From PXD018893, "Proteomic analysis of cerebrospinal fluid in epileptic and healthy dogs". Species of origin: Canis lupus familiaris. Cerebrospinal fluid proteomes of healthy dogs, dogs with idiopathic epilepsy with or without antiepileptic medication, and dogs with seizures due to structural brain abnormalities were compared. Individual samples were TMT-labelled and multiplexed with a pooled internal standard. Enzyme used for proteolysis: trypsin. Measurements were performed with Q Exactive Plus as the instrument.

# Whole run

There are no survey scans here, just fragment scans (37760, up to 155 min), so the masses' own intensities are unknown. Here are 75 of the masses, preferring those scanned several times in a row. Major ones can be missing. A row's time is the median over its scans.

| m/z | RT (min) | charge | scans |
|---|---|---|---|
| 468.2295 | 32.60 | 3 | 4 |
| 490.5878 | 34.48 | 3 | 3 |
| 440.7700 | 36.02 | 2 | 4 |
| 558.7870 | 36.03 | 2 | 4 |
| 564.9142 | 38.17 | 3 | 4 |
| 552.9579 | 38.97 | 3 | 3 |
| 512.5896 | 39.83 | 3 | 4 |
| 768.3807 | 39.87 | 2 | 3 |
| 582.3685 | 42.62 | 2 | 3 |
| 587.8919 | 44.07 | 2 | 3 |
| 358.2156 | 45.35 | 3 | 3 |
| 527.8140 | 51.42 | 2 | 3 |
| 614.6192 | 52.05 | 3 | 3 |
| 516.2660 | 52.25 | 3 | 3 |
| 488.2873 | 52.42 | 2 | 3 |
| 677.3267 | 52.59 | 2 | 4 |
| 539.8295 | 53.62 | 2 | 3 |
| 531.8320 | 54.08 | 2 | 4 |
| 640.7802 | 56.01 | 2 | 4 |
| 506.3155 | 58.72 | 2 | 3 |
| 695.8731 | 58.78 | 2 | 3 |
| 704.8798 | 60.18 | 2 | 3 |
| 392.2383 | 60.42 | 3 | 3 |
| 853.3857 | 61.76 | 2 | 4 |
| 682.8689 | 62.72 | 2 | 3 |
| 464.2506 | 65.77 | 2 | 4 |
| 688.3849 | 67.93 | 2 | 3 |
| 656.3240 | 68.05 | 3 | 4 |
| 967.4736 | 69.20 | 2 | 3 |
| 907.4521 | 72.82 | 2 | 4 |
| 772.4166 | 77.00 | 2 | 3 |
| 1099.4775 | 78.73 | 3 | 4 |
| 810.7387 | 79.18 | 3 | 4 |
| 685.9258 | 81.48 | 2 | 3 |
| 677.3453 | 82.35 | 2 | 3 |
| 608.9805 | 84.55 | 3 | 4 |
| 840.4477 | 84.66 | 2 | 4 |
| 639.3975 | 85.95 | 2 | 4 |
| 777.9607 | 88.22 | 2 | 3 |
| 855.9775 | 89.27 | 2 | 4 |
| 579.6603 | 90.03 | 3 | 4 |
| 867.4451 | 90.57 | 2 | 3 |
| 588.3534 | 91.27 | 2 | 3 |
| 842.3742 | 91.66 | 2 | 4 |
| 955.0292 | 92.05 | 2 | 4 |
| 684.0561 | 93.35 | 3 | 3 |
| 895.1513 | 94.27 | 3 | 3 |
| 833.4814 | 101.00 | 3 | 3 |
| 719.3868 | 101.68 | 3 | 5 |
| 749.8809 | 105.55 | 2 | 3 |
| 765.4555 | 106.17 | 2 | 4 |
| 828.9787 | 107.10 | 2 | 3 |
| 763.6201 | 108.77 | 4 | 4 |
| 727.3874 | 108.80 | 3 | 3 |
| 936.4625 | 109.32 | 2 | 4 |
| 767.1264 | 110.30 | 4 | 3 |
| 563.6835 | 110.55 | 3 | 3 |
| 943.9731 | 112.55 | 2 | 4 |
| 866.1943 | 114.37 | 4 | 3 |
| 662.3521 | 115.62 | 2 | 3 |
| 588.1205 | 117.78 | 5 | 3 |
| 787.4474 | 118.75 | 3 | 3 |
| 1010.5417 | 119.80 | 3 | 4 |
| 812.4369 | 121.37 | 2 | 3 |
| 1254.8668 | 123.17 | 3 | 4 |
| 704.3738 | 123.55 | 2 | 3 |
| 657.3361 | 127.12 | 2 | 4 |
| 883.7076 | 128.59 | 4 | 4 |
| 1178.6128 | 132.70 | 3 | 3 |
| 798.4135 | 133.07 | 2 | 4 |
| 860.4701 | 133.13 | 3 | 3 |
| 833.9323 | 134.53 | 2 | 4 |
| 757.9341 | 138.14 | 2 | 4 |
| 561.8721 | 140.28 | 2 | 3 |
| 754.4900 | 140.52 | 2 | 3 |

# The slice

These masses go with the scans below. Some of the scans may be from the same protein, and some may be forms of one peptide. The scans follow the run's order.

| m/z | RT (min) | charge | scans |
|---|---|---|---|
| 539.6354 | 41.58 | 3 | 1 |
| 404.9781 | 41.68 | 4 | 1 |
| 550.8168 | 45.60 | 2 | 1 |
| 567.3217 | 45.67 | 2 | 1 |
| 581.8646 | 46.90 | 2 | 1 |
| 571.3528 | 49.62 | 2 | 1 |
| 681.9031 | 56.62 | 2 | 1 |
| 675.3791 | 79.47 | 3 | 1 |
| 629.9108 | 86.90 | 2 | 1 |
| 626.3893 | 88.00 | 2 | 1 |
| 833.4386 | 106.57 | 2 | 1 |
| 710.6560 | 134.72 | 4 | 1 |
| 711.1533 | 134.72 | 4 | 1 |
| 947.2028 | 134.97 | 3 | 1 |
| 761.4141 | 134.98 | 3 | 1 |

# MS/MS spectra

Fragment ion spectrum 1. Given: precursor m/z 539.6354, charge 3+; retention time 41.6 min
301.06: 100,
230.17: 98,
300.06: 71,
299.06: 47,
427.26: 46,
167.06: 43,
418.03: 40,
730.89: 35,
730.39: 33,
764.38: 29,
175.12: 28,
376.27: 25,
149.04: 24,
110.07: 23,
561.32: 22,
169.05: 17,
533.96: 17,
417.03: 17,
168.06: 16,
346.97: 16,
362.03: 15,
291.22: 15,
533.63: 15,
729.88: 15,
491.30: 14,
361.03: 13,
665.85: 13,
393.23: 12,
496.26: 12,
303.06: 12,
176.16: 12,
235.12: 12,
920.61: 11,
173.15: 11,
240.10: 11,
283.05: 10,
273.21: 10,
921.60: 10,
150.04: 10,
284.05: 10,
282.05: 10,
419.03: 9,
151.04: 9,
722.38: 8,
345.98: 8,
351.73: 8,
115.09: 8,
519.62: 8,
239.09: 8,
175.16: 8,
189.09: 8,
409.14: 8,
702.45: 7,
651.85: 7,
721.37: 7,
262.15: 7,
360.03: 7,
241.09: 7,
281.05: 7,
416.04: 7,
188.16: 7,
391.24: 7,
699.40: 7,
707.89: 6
Hits:
- [+229.1629]-YQQDK[+229.1629]PHSR	near certain
From: Cysteine rich secretory protein LCCL domain containing 2 (CRISPLD2, A0A8C0RPD9)
Peak identities:
mz,ion
110.07,immonium H
175.12,y1
230.17,tag ion
262.15,y2
393.23,b1
427.26,y5^2
496.26,y4
533.63,parent-18^3
533.96,parent-17^3
561.32,b5^2
764.38,b4

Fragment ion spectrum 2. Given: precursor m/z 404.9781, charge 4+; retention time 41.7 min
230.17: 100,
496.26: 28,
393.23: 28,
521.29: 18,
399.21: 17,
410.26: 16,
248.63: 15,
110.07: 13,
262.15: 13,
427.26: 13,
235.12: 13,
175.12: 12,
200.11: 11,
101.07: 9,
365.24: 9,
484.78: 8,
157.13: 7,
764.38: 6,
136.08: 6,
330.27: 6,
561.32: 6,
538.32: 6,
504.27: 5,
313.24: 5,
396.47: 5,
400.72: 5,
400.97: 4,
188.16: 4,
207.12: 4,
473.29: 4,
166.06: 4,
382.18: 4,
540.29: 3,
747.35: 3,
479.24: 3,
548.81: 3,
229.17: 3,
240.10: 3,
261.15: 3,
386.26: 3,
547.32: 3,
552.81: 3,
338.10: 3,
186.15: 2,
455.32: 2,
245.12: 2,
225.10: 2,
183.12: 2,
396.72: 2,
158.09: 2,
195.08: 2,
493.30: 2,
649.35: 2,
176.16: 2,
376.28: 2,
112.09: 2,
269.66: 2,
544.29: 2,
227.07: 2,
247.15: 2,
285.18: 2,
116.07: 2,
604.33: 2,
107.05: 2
Same neutral mass as scan 1, in a different charge state and at about the same time. Shared peaks include that scan's b1, b4, b5^2, y1, y2, y4 and y5^2.
Hits:
- [+229.1629]-YQQDK[+229.1629]PHSR	near certain
From: Cysteine rich secretory protein LCCL domain containing 2 (CRISPLD2, A0A8C0RPD9)
Peak identities:
mz,ion
101.07,immonium Q
110.07,immonium H
112.09,immonium R-17
136.08,immonium Y
158.09,y1-17
175.12,y1
200.11,y3^2
207.12,PH-28 internal
225.10,HS internal
230.17,tag ion
235.12,PH internal
245.12,y2-17
248.63,y4^2
262.15,y2
285.18,y5^3
365.24,a1
382.18,y3-17
393.23,b1
399.21,y3
400.72,parent-17^4
400.97,parent-17^4 isotope
427.26,y5^2
455.32,K[+229.1629]P internal
479.24,y4-17
484.78,y6^2
493.30,a2
496.26,y4
504.27,b2-17
521.29,b2
540.29,y7-17^2
548.81,y7^2
552.81,b5-17^2
561.32,b5^2
604.33,y8-17^2
649.35,b3
747.35,b4-17
764.38,b4

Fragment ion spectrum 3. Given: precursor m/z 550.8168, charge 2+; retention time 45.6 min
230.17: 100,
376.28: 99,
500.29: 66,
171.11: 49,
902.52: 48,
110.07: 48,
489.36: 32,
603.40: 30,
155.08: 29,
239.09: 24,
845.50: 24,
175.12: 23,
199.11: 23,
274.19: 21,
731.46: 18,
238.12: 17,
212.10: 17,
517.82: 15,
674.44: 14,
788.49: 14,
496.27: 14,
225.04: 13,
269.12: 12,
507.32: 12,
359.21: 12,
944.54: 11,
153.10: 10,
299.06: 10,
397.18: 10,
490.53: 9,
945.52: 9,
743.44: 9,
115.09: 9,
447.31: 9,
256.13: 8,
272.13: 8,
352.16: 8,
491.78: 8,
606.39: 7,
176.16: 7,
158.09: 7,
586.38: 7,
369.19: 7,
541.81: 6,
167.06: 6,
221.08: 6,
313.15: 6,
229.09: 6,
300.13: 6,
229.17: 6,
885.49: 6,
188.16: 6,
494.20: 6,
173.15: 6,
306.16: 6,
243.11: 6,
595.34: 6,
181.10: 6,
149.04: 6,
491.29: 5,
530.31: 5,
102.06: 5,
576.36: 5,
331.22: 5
Hits:
- TPGGGGANLK[+229.1629]	near certain
From: C-type natriuretic peptide (NPPC, A0A8C0NT34)
Peak identities:
mz,ion
155.08,PG internal
171.11,a2
181.10,b2-18
199.11,b2
212.10,PGG internal
229.09,GGGG internal
230.17,tag ion
238.12,b3-18
243.11,GAN internal
256.13,b3
269.12,PGGG internal
300.13,GGAN internal
313.15,b4
352.16,b5-18
376.28,y1
397.18,PGGGGA internal
489.36,y2
491.78,y9-17^2
500.29,y9^2
541.81,parent-18^2
586.38,y3-17
603.40,y3
674.44,y4
731.46,y5
788.49,y6
845.50,y7
902.52,y8

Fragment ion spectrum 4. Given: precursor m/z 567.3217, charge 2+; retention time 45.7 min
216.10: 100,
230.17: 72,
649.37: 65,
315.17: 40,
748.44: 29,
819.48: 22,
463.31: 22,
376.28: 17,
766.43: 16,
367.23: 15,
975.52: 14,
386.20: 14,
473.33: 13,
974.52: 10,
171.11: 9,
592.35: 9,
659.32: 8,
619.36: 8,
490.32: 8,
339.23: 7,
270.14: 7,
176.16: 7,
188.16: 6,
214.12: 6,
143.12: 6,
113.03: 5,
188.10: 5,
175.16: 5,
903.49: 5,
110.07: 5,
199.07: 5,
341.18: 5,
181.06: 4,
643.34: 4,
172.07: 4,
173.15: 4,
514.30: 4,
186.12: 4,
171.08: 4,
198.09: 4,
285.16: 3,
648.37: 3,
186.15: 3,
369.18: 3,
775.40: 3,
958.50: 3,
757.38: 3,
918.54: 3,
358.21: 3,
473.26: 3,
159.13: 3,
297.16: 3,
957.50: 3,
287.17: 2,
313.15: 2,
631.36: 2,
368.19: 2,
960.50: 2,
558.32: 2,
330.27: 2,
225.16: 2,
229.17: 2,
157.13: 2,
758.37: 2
Hits:
- TNVAVGESK[+229.1629]	near certain
From: ECRG4 augurin (ECRG4, A0A8C0QIA5)
Peak identities:
mz,ion
143.12,VA-28 internal
171.11,VA internal
186.12,NV-28 internal
188.10,a2
198.09,b2-18
199.07,b2-17
214.12,NV internal
216.10,b2
230.17,tag ion
285.16,NVA internal
287.17,a3
297.16,b3-18
315.17,b3
358.21,a4
368.19,b4-18
369.18,b4-17
376.28,y1
386.20,b4
463.31,y2
592.35,y3
631.36,y4-18
649.37,y4
748.44,y5
758.37,b8
819.48,y6
918.54,y7

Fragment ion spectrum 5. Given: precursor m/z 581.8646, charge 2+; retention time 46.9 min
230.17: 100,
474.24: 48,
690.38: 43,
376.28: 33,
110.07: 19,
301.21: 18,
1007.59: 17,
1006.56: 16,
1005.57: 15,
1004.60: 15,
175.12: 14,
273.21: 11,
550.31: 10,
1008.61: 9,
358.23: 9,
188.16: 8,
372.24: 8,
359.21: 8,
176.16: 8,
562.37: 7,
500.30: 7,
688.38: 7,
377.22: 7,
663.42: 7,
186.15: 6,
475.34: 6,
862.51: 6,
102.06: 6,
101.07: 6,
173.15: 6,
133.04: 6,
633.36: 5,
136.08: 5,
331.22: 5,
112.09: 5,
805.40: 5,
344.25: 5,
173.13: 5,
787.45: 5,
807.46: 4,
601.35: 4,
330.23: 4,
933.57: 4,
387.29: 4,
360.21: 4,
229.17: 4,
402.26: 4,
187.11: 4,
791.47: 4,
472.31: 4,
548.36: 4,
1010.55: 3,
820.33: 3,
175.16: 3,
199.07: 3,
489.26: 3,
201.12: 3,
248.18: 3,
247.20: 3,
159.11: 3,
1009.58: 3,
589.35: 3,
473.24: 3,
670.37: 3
Hits:
- [+229.1629]-AAQTSVK[+229.1629]	near certain
From: Transforming growth factor-beta-induced protein ig-h3 (TGFBI, A0A8I3P2C5)
Peak identities:
mz,ion
101.07,immonium Q
230.17,tag ion
273.21,a1
301.21,b1
344.25,a2
372.24,b2
376.28,y1
472.31,a3
475.34,y2
500.30,b3
562.37,y3
601.35,b4
663.42,y4
670.37,b5-18
688.38,b5
787.45,b6
791.47,y5
862.51,y6

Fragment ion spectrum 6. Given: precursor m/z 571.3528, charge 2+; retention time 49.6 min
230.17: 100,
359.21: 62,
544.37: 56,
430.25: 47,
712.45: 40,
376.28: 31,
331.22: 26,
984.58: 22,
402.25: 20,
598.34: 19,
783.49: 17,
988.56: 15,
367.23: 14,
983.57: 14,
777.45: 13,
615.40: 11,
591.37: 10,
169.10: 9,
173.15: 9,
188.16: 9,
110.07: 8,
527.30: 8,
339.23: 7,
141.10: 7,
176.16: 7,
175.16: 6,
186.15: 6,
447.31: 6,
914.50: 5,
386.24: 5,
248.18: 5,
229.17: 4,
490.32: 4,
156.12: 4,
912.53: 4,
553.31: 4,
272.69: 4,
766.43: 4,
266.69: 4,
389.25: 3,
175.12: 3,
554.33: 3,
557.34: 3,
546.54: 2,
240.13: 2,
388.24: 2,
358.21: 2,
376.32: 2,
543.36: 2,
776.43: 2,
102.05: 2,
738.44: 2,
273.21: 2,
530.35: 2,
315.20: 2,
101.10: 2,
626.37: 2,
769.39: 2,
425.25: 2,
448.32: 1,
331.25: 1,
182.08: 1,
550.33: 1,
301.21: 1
Hits:
- [+229.1629]-EAPAPAK[+229.1629]	near certain
From: ECRG4 augurin (ECRG4, A0A8C0QIA5)
Peak identities:
mz,ion
102.05,immonium E
141.10,AP-28 internal
169.10,AP internal
230.17,tag ion
240.13,APA internal
331.22,a1
359.21,b1
376.28,y1
402.25,a2
430.25,b2
447.31,y2
527.30,b3
544.37,y3
598.34,b4
615.40,y4
712.45,y5
766.43,b6
783.49,y6

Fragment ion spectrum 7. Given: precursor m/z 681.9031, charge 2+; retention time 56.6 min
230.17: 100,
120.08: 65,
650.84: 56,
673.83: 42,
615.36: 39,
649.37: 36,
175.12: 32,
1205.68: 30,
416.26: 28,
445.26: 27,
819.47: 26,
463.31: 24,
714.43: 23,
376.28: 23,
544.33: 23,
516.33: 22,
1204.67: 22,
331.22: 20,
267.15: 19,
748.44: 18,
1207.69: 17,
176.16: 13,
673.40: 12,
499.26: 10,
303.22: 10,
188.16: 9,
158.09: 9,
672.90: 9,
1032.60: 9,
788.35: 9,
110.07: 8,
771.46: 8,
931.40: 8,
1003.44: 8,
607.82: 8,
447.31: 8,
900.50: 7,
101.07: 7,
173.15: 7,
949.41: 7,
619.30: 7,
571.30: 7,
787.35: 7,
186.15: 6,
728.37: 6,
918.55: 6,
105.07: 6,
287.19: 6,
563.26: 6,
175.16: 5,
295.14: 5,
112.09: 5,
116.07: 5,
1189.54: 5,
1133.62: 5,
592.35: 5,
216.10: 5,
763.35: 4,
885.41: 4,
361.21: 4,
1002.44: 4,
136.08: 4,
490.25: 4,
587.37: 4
Against scan 4, this peptide measures about 229.16 Da heavier. Shared peaks include that scan's y1, y2, y3, y4, y5, y6 and y7. Moved by the same mass: scan 4's b2 to 445.26, b3 to 544.33, b4 to 615.36.
Hits:
- [+229.1629]-TNVAVGESK[+229.1629]	near certain
From: ECRG4 augurin (ECRG4, A0A8C0QIA5)
Peak identities:
mz,ion
230.17,tag ion
303.22,a1
331.22,b1
376.28,y1
445.26,b2
463.31,y2
516.33,a3
544.33,b3
587.37,a4
592.35,y3
615.36,b4
649.37,y4
672.90,parent-18^2
673.40,parent-18^2 isotope
714.43,b5
748.44,y5
771.46,b6
819.47,y6
900.50,b7
918.55,y7

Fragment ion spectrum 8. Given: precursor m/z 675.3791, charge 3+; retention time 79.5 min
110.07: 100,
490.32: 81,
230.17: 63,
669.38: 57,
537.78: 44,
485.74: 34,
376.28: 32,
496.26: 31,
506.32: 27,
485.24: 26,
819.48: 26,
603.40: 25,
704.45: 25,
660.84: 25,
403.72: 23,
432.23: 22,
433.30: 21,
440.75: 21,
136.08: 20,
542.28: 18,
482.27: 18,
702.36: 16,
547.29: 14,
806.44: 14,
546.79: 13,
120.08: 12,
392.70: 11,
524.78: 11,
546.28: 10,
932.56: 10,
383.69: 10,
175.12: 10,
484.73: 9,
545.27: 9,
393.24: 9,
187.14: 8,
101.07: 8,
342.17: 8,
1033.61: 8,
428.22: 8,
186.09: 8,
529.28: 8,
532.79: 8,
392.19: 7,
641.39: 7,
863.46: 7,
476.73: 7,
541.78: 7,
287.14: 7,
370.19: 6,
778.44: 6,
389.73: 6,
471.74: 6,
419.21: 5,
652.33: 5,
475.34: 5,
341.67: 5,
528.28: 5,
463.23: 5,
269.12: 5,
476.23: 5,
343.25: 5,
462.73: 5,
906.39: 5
Hits:
- [+229.1629]-YLYHGQTLDTLGGK[+229.1629]	near certain
From: Transforming growth factor-beta-induced protein ig-h3 (TGFBI, A0A8I3P2C5)
Peak identities:
mz,ion
101.07,immonium Q
110.07,immonium H
136.08,immonium Y
186.09,GQ internal
230.17,tag ion
269.12,GQT-18 internal
287.14,GQT internal
376.28,y1
403.72,b4^2
432.23,b5^2
433.30,y2
490.32,y3
496.26,b6^2
506.32,b2
537.78,b7-18^2
546.79,b7^2
547.29,b7^2 isotope
603.40,y4
641.39,a3
652.33,b9-17^2
660.84,b9^2
669.38,b3
702.36,b10-18^2
704.45,y5
778.44,a4
806.44,b4
819.48,y6
863.46,b5
932.56,y7
1033.61,y8

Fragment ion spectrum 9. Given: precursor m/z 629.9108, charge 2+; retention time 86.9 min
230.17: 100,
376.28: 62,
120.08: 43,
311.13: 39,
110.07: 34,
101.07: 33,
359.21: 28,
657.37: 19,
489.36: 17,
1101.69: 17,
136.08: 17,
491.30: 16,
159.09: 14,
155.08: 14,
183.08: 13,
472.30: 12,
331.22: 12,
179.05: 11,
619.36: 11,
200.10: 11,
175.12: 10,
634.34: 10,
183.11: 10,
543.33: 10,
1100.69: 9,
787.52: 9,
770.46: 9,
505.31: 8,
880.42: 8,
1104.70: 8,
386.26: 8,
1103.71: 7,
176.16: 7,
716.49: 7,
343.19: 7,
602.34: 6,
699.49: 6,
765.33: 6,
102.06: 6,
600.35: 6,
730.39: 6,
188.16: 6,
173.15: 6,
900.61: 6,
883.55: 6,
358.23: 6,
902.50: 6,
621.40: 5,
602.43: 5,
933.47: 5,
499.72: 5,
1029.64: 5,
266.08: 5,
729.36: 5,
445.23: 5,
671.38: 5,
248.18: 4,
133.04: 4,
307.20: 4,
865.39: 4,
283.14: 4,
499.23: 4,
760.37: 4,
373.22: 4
Hits:
- [+229.1629]-ELANILK[+229.1629]	near certain
From: Transforming growth factor-beta-induced protein ig-h3 (TGFBI, A0A8I3P2C5)
Peak identities:
mz,ion
102.06,immonium E
230.17,tag ion
331.22,a1
359.21,b1
376.28,y1
472.30,b2
489.36,y2
543.33,b3
602.43,y3
621.40,parent-17^2
657.37,b4
716.49,y4
770.46,b5
787.52,y5
883.55,b6
900.61,y6

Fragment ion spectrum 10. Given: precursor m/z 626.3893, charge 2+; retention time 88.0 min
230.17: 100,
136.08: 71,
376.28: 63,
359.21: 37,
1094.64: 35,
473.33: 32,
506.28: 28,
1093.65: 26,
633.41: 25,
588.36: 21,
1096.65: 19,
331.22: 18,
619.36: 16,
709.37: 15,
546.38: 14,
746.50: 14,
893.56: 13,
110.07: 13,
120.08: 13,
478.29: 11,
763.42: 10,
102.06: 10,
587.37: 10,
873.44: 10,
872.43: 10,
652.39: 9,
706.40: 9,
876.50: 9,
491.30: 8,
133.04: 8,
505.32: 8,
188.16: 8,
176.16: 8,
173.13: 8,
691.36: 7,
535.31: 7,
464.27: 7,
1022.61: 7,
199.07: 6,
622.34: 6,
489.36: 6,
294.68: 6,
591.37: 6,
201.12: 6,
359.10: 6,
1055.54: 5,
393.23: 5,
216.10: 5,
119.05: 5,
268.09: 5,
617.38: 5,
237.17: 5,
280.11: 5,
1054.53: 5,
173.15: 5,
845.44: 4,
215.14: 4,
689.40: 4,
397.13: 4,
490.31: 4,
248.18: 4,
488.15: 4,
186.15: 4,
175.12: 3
Hits:
- [+229.1629]-EFLSGLK[+229.1629]	near certain
From: ECRG4 augurin (ECRG4, A0A8C0QIA5)
Peak identities:
mz,ion
102.06,immonium E
120.08,immonium F
230.17,tag ion
331.22,a1
359.21,b1
376.28,y1
478.29,a2
489.36,y2
506.28,b2
546.38,y3
591.37,a3
617.38,parent-18^2
619.36,b3
633.41,y4
706.40,b4
746.50,y5
763.42,b5
876.50,b6
893.56,y6
Further peaks fit a co-eluting peptide: [+229.1629]-YAASSYLSLTPDK[+229.1629], 3+, precursor 625.35. Ions: b2 464.27, y2 491.30, b3 535.31, y3 588.36, b4 622.34, y4 689.40, b5 709.37, b6 872.43

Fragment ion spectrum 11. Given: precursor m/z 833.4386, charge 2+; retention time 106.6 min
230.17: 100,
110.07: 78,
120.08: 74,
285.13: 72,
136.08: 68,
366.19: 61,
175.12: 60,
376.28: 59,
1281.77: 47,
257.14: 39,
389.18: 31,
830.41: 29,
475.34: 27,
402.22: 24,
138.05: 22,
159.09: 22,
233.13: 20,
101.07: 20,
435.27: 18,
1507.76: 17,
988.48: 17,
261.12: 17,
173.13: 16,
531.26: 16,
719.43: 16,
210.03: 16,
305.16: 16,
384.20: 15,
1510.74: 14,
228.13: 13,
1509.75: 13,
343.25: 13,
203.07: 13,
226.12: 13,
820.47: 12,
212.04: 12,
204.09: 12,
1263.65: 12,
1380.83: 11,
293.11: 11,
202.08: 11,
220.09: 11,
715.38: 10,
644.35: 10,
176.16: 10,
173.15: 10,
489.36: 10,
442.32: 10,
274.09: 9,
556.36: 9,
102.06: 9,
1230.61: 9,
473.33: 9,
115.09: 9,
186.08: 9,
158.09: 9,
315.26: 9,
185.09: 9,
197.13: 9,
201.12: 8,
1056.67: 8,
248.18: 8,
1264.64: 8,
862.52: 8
Hits:
- [+229.1629]-GDELADSALEIFR picked at isotope +1	near certain
From: Transforming growth factor-beta-induced protein ig-h3 (TGFBI, A0A8I3P2C5)
Peak identities:
mz,ion
102.06,immonium E
120.08,immonium F
158.09,y1-17
175.12,y1
230.17,tag ion
305.16,y2-17
384.20,b2-18
402.22,b2
435.27,y3
531.26,b3
644.35,b4
715.38,b5
830.41,b6
988.48,b8
1230.61,b10
1263.65,y11

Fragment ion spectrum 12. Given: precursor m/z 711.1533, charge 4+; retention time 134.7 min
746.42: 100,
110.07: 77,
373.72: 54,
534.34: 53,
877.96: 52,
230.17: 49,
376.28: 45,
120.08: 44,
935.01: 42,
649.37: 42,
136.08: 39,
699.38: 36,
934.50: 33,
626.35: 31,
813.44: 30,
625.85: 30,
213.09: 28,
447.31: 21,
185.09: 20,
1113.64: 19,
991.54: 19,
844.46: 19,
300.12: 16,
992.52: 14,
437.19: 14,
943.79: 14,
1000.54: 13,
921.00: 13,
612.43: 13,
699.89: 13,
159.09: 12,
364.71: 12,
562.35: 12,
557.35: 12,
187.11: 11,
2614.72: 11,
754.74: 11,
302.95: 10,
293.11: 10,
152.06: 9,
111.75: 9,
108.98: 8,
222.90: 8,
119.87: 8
Hits:
- [+229.1629]-DVLATN[+0.9840]GVIHFIDELLIPDSAK[+229.1629] picked at isotope +2	very likely
From: Transforming growth factor-beta-induced protein ig-h3 (TGFBI, A0A8I3P2C5)
Peak identities:
mz,ion
110.07,immonium H
120.08,immonium F
185.09,PD-28 internal
213.09,PD internal
230.17,tag ion
300.12,PDS internal
364.71,y5-18^2
373.72,y5^2
376.28,y1
447.31,y2
534.34,y3
557.35,b3
625.85,b10^2
626.35,b10^2 isotope
649.37,y4
699.38,b11^2
746.42,y5
813.44,b13^2
844.46,b6
877.96,b14^2
934.50,b15^2
1000.54,b8
1113.64,b9

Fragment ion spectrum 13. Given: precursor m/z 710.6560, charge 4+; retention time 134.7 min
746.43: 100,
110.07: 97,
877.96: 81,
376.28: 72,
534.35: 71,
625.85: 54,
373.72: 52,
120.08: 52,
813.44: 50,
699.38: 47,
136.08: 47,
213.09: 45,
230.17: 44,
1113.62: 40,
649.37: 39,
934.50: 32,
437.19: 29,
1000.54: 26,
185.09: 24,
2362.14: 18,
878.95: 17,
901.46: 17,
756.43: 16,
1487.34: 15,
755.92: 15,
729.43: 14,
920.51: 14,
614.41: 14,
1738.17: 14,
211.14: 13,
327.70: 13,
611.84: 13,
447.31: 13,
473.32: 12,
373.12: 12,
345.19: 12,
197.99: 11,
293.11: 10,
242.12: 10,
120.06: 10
Hits:
- [+229.1629]-DVLATN[+0.9840]GVIHFIDELLIPDSAK[+229.1629]	very likely
From: Transforming growth factor-beta-induced protein ig-h3 (TGFBI, A0A8I3P2C5)
Peak identities:
mz,ion
110.07,immonium H
120.08,immonium F
185.09,PD-28 internal
211.14,IP internal
213.09,PD internal
230.17,tag ion
345.19,b1
373.72,y5^2
376.28,y1
447.31,y2
534.35,y3
625.85,b10^2
649.37,y4
699.38,b11^2
729.43,b5
746.43,y5
755.92,b12^2
756.43,b12^2 isotope
813.44,b13^2
877.96,b14^2
920.51,y14^2
934.50,b15^2
1000.54,b8
1113.62,b9

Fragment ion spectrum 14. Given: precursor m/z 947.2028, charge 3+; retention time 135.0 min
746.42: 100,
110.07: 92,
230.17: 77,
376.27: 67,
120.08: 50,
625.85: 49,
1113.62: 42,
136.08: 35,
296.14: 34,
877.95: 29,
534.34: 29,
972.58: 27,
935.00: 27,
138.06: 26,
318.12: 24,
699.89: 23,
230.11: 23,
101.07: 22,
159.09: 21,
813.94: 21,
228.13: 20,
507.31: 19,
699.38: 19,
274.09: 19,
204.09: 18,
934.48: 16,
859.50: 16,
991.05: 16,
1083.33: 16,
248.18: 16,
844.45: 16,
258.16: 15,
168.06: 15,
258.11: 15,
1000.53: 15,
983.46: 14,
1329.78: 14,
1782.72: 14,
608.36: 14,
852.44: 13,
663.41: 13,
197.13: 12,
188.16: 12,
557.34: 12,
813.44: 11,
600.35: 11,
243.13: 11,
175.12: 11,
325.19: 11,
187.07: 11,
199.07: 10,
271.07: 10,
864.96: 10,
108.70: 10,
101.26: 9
Same neutral mass as scan 13, at another charge and at about the same time. Shared peaks include scan 13's b10^2, b11^2, b13^2, b14^2, b15^2, y1, y3 and y5.
Hits:
- [+229.1629]-DVLATN[+0.9840]GVIHFIDELLIPDSAK[+229.1629]	very likely
From: Transforming growth factor-beta-induced protein ig-h3 (TGFBI, A0A8I3P2C5)
Peak identities:
mz,ion
110.07,immonium H
120.08,immonium F
230.17,tag ion
243.13,EL internal
325.19,y4^2
376.27,y1
534.34,y3
557.34,b3
625.85,b10^2
699.38,b11^2
699.89,b11^2 isotope
746.42,y5
813.44,b13^2
813.94,b13^2 isotope
844.45,b6
859.50,y6
877.95,b14^2
934.48,b15^2
972.58,y7
991.05,b16^2
1000.53,b8
1113.62,b9

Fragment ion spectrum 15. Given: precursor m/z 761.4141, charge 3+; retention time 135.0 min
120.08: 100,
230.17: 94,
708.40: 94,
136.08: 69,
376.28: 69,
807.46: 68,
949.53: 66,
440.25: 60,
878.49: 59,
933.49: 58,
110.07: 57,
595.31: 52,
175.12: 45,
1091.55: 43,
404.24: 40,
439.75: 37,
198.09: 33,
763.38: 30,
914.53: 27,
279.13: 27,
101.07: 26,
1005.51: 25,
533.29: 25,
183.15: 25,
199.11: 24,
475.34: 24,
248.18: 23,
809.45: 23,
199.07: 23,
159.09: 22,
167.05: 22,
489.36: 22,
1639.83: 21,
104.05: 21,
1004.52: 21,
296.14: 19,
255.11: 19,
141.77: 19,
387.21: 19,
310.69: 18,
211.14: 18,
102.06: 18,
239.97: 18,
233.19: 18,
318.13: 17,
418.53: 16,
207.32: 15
Hits:
- [+229.1629]-FSMLVAAIQSAGLTEMLNR picked at isotope +1	near certain
From: Transforming growth factor-beta-induced protein ig-h3 (TGFBI, A0A8I3P2C5)
Peak identities:
mz,ion
101.07,immonium Q
102.06,immonium E
104.05,immonium M
120.08,immonium F
175.12,y1
230.17,tag ion
533.29,y4
595.31,b3
708.40,b4
763.38,y6
807.46,b5
878.49,b6
933.49,y8
949.53,b7
1004.52,y9
1005.51,y9 isotope
1091.55,y10

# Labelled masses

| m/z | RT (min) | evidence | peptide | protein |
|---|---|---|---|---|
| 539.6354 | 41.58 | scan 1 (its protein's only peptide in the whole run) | [+229.1629]-YQQDK[+229.1629]PHSR | CRISPLD2 (rests on one peptide) |
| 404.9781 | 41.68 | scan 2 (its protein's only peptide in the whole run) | [+229.1629]-YQQDK[+229.1629]PHSR | CRISPLD2 (rests on one peptide) |
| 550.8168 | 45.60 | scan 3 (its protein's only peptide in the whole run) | TPGGGGANLK[+229.1629] | NPPC (rests on one peptide) |
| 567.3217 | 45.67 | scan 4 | TNVAVGESK[+229.1629] | ECRG4 |
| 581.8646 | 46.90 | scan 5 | [+229.1629]-AAQTSVK[+229.1629] | TGFBI |
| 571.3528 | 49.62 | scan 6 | [+229.1629]-EAPAPAK[+229.1629] | ECRG4 |
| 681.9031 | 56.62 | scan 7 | [+229.1629]-TNVAVGESK[+229.1629] | ECRG4 |
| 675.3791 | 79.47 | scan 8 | [+229.1629]-YLYHGQTLDTLGGK[+229.1629] | TGFBI |
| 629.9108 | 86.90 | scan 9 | [+229.1629]-ELANILK[+229.1629] | TGFBI |
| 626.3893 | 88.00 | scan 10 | [+229.1629]-EFLSGLK[+229.1629] | ECRG4 |
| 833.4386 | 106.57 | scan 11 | [+229.1629]-GDELADSALEIFR picked at isotope +1 | TGFBI |
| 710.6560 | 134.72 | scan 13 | [+229.1629]-DVLATN[+0.9840]GVIHFIDELLIPDSAK[+229.1629] | TGFBI |
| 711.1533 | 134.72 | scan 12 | [+229.1629]-DVLATN[+0.9840]GVIHFIDELLIPDSAK[+229.1629] picked at isotope +2 | TGFBI |
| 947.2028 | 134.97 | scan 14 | [+229.1629]-DVLATN[+0.9840]GVIHFIDELLIPDSAK[+229.1629] | TGFBI |
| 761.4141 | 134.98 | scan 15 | [+229.1629]-FSMLVAAIQSAGLTEMLNR picked at isotope +1 | TGFBI |

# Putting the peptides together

- Scans 4, 6, 7 and 10: 3 peptides of ECRG4 augurin (ECRG4, A0A8C0QIA5). These scans cover residues 42-57 and 60-66 of its 146 residues.
- Scans 5, 8, 9, 11, 12, 13, 14 and 15: 6 peptides of Transforming growth factor-beta-induced protein ig-h3 (TGFBI, A0A8I3P2C5). These scans cover residues 500-521, 592-605, 659-677, 708-714, 787-799 and 807-813 of its 827 residues.